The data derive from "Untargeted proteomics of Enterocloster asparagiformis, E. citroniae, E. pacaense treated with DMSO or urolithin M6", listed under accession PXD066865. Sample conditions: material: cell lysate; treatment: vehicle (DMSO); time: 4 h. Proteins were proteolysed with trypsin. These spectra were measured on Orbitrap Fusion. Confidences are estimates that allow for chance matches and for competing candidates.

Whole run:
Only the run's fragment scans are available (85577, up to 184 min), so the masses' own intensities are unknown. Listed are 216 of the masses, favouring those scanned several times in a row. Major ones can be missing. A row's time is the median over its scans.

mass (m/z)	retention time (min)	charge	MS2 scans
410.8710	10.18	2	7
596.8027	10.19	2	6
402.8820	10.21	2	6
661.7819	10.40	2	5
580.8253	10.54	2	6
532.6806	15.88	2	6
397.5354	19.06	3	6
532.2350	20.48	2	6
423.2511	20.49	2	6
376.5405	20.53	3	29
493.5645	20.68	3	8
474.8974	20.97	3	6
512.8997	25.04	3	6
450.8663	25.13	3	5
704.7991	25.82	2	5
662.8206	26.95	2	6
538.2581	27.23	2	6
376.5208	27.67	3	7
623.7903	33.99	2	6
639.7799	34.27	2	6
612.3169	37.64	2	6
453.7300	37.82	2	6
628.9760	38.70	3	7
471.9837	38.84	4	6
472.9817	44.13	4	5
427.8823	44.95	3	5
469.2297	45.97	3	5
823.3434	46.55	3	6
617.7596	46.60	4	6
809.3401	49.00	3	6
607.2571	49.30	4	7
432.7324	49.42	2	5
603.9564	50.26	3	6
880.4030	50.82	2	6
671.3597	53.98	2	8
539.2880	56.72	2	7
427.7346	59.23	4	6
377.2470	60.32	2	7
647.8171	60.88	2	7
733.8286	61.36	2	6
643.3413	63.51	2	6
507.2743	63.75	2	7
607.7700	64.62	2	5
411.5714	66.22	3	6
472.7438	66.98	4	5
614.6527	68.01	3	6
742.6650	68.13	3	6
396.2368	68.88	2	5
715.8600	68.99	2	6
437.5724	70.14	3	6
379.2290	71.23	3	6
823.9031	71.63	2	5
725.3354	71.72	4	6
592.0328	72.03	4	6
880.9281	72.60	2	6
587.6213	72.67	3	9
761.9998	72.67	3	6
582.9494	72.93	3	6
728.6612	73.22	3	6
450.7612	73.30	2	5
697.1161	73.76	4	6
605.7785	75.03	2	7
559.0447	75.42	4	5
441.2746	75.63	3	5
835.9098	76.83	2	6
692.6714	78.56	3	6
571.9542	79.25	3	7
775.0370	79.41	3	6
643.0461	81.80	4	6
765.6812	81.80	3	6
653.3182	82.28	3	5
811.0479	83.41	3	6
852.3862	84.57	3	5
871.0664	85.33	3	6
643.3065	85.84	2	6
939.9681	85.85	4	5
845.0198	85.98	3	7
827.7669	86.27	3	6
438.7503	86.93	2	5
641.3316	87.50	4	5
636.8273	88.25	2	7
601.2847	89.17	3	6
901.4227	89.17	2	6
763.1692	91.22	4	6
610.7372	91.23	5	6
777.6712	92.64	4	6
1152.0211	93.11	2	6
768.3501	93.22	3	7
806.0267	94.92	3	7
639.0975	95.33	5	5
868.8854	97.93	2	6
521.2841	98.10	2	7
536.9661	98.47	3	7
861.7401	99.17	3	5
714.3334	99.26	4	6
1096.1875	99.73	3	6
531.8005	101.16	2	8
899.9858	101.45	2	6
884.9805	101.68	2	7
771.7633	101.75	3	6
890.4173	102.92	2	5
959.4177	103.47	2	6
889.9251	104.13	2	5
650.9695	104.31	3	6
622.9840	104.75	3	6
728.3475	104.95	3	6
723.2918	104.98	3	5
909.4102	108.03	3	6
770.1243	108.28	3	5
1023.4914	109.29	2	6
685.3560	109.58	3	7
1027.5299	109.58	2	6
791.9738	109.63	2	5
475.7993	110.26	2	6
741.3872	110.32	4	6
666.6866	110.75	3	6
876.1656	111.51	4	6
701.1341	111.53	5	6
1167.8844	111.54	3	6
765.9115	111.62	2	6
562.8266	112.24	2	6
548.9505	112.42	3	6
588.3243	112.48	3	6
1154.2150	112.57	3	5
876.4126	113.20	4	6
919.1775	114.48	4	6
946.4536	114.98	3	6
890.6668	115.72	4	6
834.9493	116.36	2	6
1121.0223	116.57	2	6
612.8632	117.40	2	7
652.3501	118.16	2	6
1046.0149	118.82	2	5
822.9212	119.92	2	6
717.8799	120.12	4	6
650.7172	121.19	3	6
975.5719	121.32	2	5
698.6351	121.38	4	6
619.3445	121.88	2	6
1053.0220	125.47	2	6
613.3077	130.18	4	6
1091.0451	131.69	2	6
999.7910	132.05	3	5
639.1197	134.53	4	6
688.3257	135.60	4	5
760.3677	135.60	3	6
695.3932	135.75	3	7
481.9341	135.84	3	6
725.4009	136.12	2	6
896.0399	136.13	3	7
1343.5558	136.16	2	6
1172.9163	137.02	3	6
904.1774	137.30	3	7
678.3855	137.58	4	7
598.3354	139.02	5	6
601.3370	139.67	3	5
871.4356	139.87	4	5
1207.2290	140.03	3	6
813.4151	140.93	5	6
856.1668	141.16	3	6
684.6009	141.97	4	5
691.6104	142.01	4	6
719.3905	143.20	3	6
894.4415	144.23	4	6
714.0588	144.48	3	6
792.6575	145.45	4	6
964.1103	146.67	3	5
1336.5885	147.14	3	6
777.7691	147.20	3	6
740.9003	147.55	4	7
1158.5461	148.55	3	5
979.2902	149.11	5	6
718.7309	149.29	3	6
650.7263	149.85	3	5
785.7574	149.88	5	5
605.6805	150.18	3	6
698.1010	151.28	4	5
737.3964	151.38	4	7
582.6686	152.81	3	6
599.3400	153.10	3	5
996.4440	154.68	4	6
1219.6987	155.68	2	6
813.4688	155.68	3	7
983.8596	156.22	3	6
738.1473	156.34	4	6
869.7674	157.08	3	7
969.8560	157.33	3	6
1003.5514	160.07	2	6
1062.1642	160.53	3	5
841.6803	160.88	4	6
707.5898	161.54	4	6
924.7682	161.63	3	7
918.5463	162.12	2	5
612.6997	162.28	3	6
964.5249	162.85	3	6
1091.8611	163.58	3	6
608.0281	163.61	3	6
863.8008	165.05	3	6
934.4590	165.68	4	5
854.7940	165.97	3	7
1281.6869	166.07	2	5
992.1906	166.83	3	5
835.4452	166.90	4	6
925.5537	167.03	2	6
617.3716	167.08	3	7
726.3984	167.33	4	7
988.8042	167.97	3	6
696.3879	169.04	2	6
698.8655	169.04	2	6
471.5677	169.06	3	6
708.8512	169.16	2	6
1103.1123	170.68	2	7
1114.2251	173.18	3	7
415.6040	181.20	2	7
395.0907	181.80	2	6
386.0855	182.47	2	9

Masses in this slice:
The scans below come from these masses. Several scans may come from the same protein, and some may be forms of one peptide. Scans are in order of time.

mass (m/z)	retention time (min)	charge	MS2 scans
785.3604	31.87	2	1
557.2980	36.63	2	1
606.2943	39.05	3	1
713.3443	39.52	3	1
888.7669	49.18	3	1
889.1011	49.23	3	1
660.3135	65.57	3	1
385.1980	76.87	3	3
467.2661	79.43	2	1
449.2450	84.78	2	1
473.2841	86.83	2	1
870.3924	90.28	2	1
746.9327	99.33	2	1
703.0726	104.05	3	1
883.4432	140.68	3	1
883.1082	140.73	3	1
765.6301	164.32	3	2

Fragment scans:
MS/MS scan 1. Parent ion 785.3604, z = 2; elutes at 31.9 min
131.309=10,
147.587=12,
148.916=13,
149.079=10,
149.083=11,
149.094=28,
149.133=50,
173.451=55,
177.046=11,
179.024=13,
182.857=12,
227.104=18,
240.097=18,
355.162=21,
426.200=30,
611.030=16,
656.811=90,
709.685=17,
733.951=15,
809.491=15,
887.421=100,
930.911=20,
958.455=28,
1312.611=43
Interpreted peaks: internal PE (227.104), b2-H2O (240.097), b3 (355.162), internal PEQA (426.200), y13++ (656.811), y9 (887.421), y10 (958.455), y13 (1312.611)
Interpretation: EQPEQAPSQDQAGGK
How sure: 0.90

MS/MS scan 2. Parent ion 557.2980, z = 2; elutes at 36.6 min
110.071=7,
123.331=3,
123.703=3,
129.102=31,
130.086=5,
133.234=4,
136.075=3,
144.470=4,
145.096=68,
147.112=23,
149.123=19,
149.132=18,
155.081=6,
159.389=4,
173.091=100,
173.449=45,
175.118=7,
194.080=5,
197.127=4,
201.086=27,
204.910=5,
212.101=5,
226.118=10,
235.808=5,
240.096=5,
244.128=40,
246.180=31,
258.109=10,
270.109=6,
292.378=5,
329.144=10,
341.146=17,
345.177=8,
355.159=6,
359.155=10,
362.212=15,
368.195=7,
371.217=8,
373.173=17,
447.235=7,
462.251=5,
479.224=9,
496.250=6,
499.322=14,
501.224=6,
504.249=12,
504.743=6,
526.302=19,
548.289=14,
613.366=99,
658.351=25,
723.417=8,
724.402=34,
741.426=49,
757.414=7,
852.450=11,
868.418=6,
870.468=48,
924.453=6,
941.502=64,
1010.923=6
Interpreted peaks: y1-H2O (129.102), y1-NH3 (130.086), a2 (145.096), y1 (147.112), b2-H2O (155.081), b2 (173.091), internal AE (201.086), internal GGP (212.101), b3-H2O (226.118), internal EQ-H2O (240.096), b3 (244.128), y2 (246.180), internal EQ (258.109), internal AEQ (329.144), a4 (345.177), b4-H2O (355.159), y8++ (371.217), b4 (373.173), y10-H2O++ (462.251), y5 (499.322), b5 (501.224), precursor-H2O++ (548.289), y7 (613.366), y8-NH3 (724.402), y8 (741.426), y9-H2O (852.450), b10 (868.418), y9 (870.468), y10 (941.502)
Interpretation: TAAEQGGPGVVK
How sure: 0.99

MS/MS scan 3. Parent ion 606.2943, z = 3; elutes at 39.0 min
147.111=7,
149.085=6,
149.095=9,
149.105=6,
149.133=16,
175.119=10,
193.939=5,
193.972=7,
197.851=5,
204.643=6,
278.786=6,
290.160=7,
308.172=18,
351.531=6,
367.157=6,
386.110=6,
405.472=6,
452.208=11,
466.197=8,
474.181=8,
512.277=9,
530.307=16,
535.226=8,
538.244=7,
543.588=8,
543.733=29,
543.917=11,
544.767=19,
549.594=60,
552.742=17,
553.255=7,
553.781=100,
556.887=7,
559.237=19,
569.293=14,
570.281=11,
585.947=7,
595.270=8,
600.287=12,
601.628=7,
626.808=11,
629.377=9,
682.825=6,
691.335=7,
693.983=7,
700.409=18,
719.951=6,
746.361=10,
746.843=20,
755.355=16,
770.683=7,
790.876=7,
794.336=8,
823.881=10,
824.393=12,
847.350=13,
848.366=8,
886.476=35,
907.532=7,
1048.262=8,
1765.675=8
Interpreted peaks: y1 (175.119), b3-H2O (290.160), b3 (308.172), b9++ (466.197), y10++ (512.277), y5 (530.307), y16+++ (549.594), b11++ (559.237), y12++ (569.293), precursor-H2O+++ (600.287), y13++ (626.808), y6 (629.377), y14-NH3++ (682.825), y14++ (691.335), y7 (700.409), y15-H2O++ (746.361), y15-NH3++ (746.843), y15++ (755.355), b8 (794.336), y16++ (823.881), y9 (886.476)
Interpretation: AVHQEN[Deamidated]GGHGEAVNAGLR
How sure: 0.99

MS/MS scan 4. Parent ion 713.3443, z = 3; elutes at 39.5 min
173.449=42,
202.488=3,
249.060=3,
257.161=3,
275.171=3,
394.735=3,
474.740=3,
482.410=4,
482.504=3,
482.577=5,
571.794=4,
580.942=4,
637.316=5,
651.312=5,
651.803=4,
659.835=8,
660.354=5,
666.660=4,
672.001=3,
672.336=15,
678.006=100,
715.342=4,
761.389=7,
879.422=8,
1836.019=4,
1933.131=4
Interpreted peaks: -
Interpretation: no reliable match

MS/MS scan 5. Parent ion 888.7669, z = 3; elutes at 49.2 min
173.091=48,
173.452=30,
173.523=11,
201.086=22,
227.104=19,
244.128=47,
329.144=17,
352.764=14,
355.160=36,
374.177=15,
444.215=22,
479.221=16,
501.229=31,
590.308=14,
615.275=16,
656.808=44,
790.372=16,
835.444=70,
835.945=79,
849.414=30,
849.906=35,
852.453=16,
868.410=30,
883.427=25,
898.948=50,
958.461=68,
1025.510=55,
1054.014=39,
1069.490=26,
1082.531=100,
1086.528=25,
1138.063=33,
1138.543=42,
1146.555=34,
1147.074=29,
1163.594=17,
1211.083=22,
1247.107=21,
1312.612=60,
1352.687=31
Compared with scan 1, this peptide measures about 1094.57 Da heavier. The peaks in common include that scan's y10, y13 and y13++.
Interpreted peaks: b2 (173.091), internal AE (201.086), internal PE (227.104), b3 (244.128), internal AEQ (329.144), b4-H2O (355.160), y9++ (444.215), b5 (501.229), b7 (615.275), y13++ (656.808), y8 (790.372), y16++ (849.414), b10 (868.410), y17++ (898.948), y10 (958.461), y20++ (1025.510), y21++ (1054.014), y11-NH3 (1069.490), y22++ (1082.531), y11 (1086.528), y23-NH3++ (1138.063), y23++ (1146.555), y24++ (1211.083), y13 (1312.612), b14 (1352.687)
Interpretation: TAAEQGGPGVVKEQPEQAPSQDQAGGK
How sure: 0.99

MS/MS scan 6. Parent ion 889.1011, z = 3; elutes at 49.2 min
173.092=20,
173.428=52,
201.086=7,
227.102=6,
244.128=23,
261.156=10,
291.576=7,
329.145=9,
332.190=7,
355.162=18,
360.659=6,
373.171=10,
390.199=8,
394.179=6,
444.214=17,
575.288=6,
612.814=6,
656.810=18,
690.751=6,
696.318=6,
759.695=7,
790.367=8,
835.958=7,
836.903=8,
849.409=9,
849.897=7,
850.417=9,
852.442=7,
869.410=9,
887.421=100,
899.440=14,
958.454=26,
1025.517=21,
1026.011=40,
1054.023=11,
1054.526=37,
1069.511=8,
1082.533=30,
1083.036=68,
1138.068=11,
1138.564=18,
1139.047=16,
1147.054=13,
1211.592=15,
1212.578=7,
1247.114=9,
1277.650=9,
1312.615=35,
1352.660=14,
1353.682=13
Interpreted peaks: b2 (173.092), internal AE (201.086), internal PE (227.102), b3 (244.128), y3 (261.156), internal AEQ (329.145), y4 (332.190), b4-H2O (355.162), b4 (373.171), y9++ (444.214), b13++ (612.814), y13++ (656.810), y8 (790.367), y16++ (849.409), y9-H2O (869.410), y9 (887.421), y10 (958.454), y20++ (1025.517), y20++ 13C (1026.011), y21++ (1054.023), y21++ 13C (1054.526), y22++ (1082.533), y22++ 13C (1083.036), y13 (1312.615)
Interpretation: TAAEQGGPGVVKEQPEQAPSQDQAGGK isolated at M+1
How sure: 0.98

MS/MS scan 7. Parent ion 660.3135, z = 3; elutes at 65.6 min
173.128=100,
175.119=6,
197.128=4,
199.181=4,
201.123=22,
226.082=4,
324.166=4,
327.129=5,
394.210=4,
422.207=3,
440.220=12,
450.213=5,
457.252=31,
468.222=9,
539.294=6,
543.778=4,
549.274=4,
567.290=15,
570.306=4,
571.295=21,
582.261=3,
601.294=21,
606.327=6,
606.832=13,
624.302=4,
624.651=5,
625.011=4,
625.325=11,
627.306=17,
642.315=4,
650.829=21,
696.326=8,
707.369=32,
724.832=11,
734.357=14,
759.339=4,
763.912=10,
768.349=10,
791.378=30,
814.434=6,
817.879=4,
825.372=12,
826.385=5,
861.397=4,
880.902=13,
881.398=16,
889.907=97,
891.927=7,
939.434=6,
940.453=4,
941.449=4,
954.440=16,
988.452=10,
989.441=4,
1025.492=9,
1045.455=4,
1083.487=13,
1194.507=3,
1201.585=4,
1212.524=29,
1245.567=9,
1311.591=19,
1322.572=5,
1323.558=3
Interpreted peaks: a2 (173.128), y1 (175.119), b2 (201.123), internal VSH (324.166), y4-NH3 (440.220), y4 (457.252), y5 (571.295), y12++ (724.832), y6 (734.357), y13-H2O++ (759.339), y13++ (768.349), y7 (791.378), y14++ (817.879), y15++ (861.397), y16-H2O++ (880.902), y16-NH3++ (881.398), y16++ (889.907), y17++ (939.434), y8 (954.440), b10 (1025.492), y9 (1083.487), y10-H2O (1194.507), y10 (1212.524), b12 (1245.567), y11 (1311.591)
Interpretation: TVGSVSHVEEYGYNPNAR
How sure: 0.99

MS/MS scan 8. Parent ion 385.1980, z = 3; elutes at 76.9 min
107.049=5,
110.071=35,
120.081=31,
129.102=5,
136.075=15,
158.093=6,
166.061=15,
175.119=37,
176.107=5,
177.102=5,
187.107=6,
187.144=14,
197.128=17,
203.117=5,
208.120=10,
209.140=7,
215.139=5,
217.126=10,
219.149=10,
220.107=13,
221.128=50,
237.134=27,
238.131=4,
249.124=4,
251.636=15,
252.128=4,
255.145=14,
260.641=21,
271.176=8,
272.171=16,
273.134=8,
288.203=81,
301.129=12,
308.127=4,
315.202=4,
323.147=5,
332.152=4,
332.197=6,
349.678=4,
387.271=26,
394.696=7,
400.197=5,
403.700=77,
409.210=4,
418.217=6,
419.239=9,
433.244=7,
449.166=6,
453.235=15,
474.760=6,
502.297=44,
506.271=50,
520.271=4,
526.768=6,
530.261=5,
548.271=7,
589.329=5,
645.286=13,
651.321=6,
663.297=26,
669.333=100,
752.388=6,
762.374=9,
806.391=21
Interpreted peaks: H immonium (110.071), F immonium (120.081), Y immonium (136.075), y1-NH3 (158.093), y1 (175.119), internal VH-CO (209.140), a2 (221.128), internal VH (237.134), b2 (249.124), y2-NH3 (255.145), y2 (272.171), internal HY-CO (273.134), internal HY (301.129), y6-H2O++ (394.696), internal VHY (400.197), y6++ (403.700), y3 (419.239), y7++ (453.235), y4 (506.271), y8++ (526.768), y5-H2O (651.321), y5 (669.333), y6 (806.391)
Interpretation: TFVHYSFPR
How sure: 0.99

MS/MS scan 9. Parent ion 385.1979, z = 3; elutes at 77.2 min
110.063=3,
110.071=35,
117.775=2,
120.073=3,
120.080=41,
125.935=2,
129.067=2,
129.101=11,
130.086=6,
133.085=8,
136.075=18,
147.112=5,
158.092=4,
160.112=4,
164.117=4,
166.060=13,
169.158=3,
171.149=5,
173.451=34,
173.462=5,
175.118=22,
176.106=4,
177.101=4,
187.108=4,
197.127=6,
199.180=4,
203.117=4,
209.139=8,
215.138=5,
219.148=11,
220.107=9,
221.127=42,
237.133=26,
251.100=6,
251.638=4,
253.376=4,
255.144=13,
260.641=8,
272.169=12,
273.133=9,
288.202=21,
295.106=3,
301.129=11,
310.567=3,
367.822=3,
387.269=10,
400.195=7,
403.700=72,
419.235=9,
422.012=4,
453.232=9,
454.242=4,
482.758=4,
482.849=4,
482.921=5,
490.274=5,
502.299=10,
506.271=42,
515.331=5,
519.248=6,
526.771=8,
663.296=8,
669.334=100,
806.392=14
The same precursor as scan 8 and at about the same time. Shared peaks include scan 8's y2, y3, y4, y5, y6, y6++, y7++ and y8++.
Interpreted peaks: H immonium (110.071), F immonium (120.080), Y immonium (136.075), y1-NH3 (158.092), y1 (175.118), internal VH-CO (209.139), a2 (221.127), internal VH (237.133), internal YS (251.100), y2-NH3 (255.144), y2 (272.169), internal HY-CO (273.133), internal HY (301.129), internal VHY (400.195), y6++ (403.700), y3 (419.235), y7++ (453.232), y4 (506.271), y8++ (526.771), y5 (669.334), y6 (806.392)
Interpretation: TFVHYSFPR
How sure: 0.99

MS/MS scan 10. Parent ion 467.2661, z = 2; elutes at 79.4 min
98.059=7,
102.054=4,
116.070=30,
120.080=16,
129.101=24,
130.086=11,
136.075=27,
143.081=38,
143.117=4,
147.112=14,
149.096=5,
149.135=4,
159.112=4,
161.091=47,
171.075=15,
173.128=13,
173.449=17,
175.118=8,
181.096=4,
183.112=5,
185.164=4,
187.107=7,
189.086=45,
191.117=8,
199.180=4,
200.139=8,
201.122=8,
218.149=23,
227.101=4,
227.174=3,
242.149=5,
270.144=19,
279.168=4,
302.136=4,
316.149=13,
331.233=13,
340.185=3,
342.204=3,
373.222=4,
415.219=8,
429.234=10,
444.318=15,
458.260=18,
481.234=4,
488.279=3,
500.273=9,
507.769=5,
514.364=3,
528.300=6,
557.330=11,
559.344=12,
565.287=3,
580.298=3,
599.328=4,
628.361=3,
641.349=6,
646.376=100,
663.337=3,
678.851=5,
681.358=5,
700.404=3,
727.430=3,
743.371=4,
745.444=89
Interpreted peaks: y1-H2O (129.101), y1-NH3 (130.086), y1 (147.112), internal VS-CO (159.112), a2 (161.091), b2-H2O (171.075), internal VS (187.107), b2 (189.086), internal LL-CO (199.180), y2-H2O (200.139), y2-NH3 (201.122), y2 (218.149), internal LL (227.174), b3-H2O (270.144), internal VSD (302.136), internal SDL (316.149), y3 (331.233), internal DLL (342.204), y7++ (373.222), internal VSDL (415.219), internal SDLL (429.234), y4 (444.318), precursor-H2O++ (458.260), y5 (559.344), y6-H2O (628.361), y6 (646.376), y7-H2O (727.430), y7 (745.444)
Interpretation: STVSDLLAK
How sure: 0.99

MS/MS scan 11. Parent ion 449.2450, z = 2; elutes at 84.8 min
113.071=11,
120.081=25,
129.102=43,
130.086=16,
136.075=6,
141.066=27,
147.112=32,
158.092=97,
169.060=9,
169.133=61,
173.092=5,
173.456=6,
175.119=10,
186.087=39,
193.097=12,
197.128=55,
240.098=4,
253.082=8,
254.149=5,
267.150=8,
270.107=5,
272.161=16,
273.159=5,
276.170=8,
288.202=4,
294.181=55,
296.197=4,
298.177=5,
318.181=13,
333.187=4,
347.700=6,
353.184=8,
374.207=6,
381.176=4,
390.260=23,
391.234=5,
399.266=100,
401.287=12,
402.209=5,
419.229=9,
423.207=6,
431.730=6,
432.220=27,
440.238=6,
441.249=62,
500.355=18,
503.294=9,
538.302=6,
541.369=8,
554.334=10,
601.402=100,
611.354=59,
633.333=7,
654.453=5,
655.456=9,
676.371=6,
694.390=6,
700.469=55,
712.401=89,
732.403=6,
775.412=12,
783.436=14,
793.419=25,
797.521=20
Interpreted peaks: F immonium (120.081), y1-H2O (129.102), y1-NH3 (130.086), y1 (147.112), a2 (158.092), b2-NH3 (169.060), b2 (186.087), internal TGI-H2O (254.149), b3-NH3 (270.107), internal TGI (272.161), y2-H2O (276.170), y2 (294.181), internal GIF (318.181), y6-H2O++ (347.700), internal TGIF (419.229), precursor-H2O++ (440.238), y3 (441.249), y4 (554.334), y5 (611.354), y6-H2O (694.390), y6 (712.401), y7 (783.436)
Interpretation: NATGIFFK
How sure: 0.99

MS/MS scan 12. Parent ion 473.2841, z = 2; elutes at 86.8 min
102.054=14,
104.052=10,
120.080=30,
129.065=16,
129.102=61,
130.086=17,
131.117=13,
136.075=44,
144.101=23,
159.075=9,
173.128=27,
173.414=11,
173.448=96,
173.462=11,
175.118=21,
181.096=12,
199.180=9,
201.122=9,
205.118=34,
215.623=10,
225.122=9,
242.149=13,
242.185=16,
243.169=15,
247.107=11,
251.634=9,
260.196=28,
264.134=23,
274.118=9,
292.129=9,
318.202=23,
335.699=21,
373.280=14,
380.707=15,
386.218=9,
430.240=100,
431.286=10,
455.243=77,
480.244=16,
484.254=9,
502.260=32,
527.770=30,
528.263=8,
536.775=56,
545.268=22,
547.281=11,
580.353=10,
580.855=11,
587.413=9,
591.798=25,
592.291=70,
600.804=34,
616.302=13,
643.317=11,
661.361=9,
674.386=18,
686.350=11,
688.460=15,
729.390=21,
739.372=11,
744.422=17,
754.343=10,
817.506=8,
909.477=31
Interpreted peaks: E immonium (102.054), b2 (129.065), y2-H2O (242.185), y2-NH3 (243.169), y2 (260.196), y3 (373.280), y5 (587.413), y6 (688.460), y7 (817.506)
Interpretation: AGETTIIKL
How sure: 0.90

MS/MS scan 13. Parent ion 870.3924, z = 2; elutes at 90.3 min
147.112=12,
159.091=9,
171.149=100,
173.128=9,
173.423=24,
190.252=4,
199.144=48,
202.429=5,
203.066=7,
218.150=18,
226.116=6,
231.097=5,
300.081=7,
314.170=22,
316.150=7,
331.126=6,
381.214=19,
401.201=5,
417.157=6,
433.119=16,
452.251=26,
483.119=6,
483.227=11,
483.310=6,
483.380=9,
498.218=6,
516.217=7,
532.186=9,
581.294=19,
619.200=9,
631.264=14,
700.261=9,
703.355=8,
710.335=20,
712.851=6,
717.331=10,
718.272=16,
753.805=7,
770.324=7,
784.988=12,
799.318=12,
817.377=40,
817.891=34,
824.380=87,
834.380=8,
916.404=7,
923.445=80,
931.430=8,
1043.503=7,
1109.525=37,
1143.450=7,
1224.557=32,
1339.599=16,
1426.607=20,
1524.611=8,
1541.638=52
Interpreted peaks: y1 (147.112), W immonium (159.091), a2 (171.149), b2 (199.144), internal DS (203.066), y2 (218.150), b3 (314.170), y3 (381.214), b4 (401.201), internal DSDD (433.119), y4 (452.251), b5-H2O (498.218), y5 (581.294), b6 (631.264), y6 (710.335), b7-H2O (799.318), y7 (824.380), b8 (916.404), y8 (923.445), y9 (1109.525), y10 (1224.557), y12 (1426.607), y13-NH3 (1524.611), y13 (1541.638)
Interpretation: VVDSDDWVNEEAYAK
How sure: 0.99

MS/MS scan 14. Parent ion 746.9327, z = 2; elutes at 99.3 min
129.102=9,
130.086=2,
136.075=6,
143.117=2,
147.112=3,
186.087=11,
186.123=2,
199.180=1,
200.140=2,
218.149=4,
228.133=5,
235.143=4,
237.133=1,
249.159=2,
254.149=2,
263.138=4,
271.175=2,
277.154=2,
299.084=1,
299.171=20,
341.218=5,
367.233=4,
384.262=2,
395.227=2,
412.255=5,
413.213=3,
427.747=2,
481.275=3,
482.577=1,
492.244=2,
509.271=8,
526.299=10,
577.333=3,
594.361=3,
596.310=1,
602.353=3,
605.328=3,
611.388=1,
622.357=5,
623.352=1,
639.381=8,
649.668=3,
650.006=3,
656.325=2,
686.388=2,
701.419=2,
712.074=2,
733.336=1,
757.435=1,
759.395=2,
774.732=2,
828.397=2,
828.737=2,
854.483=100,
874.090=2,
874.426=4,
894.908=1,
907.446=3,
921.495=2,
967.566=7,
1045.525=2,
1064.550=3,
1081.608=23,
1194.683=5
Interpreted peaks: b2 (186.087), internal NL-CO (200.140), internal NL (228.133), a3 (271.175), b3 (299.171), internal NLI (341.218), a4 (384.262), b4-NH3 (395.227), b4 (412.255), y9++ (427.747), b5-NH3 (509.271), b5 (526.299), a6 (611.388), b6-NH3 (622.357), b6 (639.381), y7 (686.388), y8 (757.435), y9 (854.483), y10 (967.566), y11 (1081.608), y12 (1194.683)
Interpretation: ANLINIPAGAQVGVR
How sure: 0.99

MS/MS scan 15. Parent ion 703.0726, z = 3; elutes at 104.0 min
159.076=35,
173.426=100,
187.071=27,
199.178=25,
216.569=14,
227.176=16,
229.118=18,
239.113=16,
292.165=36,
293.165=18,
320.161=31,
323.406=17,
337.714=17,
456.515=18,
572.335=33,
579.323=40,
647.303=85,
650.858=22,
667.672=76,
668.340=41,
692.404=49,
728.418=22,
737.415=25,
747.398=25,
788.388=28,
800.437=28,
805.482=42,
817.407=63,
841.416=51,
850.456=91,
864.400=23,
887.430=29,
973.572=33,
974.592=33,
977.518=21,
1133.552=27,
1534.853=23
Interpreted peaks: -
Interpretation: no peptide assigned

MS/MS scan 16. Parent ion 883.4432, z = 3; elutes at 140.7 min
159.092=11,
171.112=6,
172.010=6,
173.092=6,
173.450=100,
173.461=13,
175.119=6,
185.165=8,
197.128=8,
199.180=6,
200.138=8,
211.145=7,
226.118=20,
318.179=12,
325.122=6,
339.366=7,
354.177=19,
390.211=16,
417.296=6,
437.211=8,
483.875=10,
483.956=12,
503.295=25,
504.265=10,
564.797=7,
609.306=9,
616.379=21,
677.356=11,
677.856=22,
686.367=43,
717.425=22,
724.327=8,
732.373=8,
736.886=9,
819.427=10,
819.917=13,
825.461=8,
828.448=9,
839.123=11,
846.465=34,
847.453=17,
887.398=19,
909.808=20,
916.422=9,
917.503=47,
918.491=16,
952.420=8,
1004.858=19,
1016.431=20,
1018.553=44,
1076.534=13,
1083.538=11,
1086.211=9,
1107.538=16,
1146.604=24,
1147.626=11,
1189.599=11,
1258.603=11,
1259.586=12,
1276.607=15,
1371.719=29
Interpreted peaks: W immonium (159.092), b2 (171.112), internal TA (173.092), y1 (175.119), internal PQ (226.118), b3 (318.179), internal PQQ (354.177), y3 (390.211), y4 (503.295), b4 (504.265), y10-H2O++ (564.797), y5 (616.379), y12-H2O++ (677.356), y12-NH3++ (677.856), y12++ (686.367), y6 (717.425), b6 (732.373), y13++ (736.886), y7-H2O (828.448), y7 (846.465), b8-NH3 (916.422), y8 (917.503), y9 (1018.553), y10 (1146.604), b11-H2O (1258.603), b11-NH3 (1259.586), b11 (1276.607), y12 (1371.719)
Interpretation: IGFWLDNSNQTPQQTAETILNTR isolated at M+1
How sure: 0.99

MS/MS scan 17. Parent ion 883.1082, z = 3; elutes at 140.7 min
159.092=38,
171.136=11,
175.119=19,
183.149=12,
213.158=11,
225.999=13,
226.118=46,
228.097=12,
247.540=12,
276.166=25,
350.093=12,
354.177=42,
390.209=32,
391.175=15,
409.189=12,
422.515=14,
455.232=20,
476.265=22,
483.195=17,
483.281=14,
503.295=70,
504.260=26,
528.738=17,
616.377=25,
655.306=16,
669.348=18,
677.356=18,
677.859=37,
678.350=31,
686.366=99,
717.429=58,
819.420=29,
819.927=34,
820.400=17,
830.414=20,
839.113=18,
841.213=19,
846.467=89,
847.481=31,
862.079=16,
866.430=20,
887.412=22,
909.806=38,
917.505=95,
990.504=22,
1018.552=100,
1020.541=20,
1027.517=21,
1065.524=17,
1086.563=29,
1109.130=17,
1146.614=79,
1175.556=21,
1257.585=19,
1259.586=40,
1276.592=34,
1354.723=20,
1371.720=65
Interpreted peaks: W immonium (159.092), y1 (175.119), internal PQ (226.118), y2 (276.166), internal PQQ (354.177), y3 (390.209), internal GFW (391.175), a4 (476.265), y4 (503.295), b4 (504.260), y5 (616.377), internal PQQTAE (655.306), y12-H2O++ (677.356), y12++ (686.366), y6 (717.429), y7 (846.467), y8 (917.505), y9 (1018.552), y10 (1146.614), b10 (1175.556), b11 (1276.592), y12 (1371.720)
Interpretation: IGFWLDNSNQTPQQTAETILNTR
How sure: 0.99

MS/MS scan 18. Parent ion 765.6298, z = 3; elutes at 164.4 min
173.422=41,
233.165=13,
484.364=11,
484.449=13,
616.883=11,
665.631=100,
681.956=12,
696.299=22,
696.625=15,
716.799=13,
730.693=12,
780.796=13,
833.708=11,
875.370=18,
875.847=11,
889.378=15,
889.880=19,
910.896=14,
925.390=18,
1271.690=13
Interpreted peaks: -
Interpretation: no peptide assigned

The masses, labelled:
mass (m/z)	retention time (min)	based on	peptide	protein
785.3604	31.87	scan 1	EQPEQAPSQDQAGGK	Polysaccharide deacetylase (C0DAY4)
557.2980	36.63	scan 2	TAAEQGGPGVVK	Polysaccharide deacetylase (C0DAY4)
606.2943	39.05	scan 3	AVHQEN[Deamidated]GGHGEAVNAGLR	Glycosyltransferase 2-like domain-containing protein (C0CXG0)
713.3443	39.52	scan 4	unknown	-
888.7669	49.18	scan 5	TAAEQGGPGVVKEQPEQAPSQDQAGGK	Polysaccharide deacetylase (C0DAY4)
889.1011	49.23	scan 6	TAAEQGGPGVVKEQPEQAPSQDQAGGK isolated at M+1	Polysaccharide deacetylase (C0DAY4)
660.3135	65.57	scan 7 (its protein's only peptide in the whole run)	TVGSVSHVEEYGYNPNAR	SIMPL domain-containing protein (A0ABV1D6S3) (rests on one peptide)
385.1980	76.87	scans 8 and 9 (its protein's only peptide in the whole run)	TFVHYSFPR	DNA-binding LacI/PurR family transcriptional regulator (A0ABV2G2E2) (rests on one peptide)
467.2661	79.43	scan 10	STVSDLLAK	Kinase (A0ABV2G6W5)
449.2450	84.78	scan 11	NATGIFFK	Glycosyltransferase 2-like domain-containing protein (C0CXG0)
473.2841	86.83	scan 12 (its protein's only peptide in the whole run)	AGETTIIKL	PTS glucose transporter subunit IIA (A0A3E2VG83) (rests on one peptide)
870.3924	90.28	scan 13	VVDSDDWVNEEAYAK	Glycosyltransferase 2-like domain-containing protein (C0CXG0)
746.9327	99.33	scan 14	ANLINIPAGAQVGVR	Polysaccharide deacetylase (C0DAY4)
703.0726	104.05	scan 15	unknown	-
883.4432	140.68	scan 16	IGFWLDNSNQTPQQTAETILNTR isolated at M+1	Kinase (A0ABV2G6W5)
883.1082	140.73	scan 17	IGFWLDNSNQTPQQTAETILNTR	Kinase (A0ABV2G6W5)
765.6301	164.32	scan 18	unknown	-

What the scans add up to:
- Scans 1, 2, 5, 6 and 14: 4 peptides of Polysaccharide deacetylase (CLOSTASPAR_06439, C0DAY4, [Clostridium] asparagiforme). These scans cover residues 40-66 and 148-162 of its 467 residues.
- Scans 3, 11 and 13: 3 peptides of Glycosyltransferase 2-like domain-containing protein (CLOSTASPAR_01681, C0CXG0, [Clostridium] asparagiforme). These scans cover residues 46-86 of its 323 residues.
- Scans 10, 16 and 17: 2 peptides of Kinase (ABID13_005698, A0ABV2G6W5, Enterocloster citroniae). These scans cover residues 17-25 and 148-170 of its 173 residues.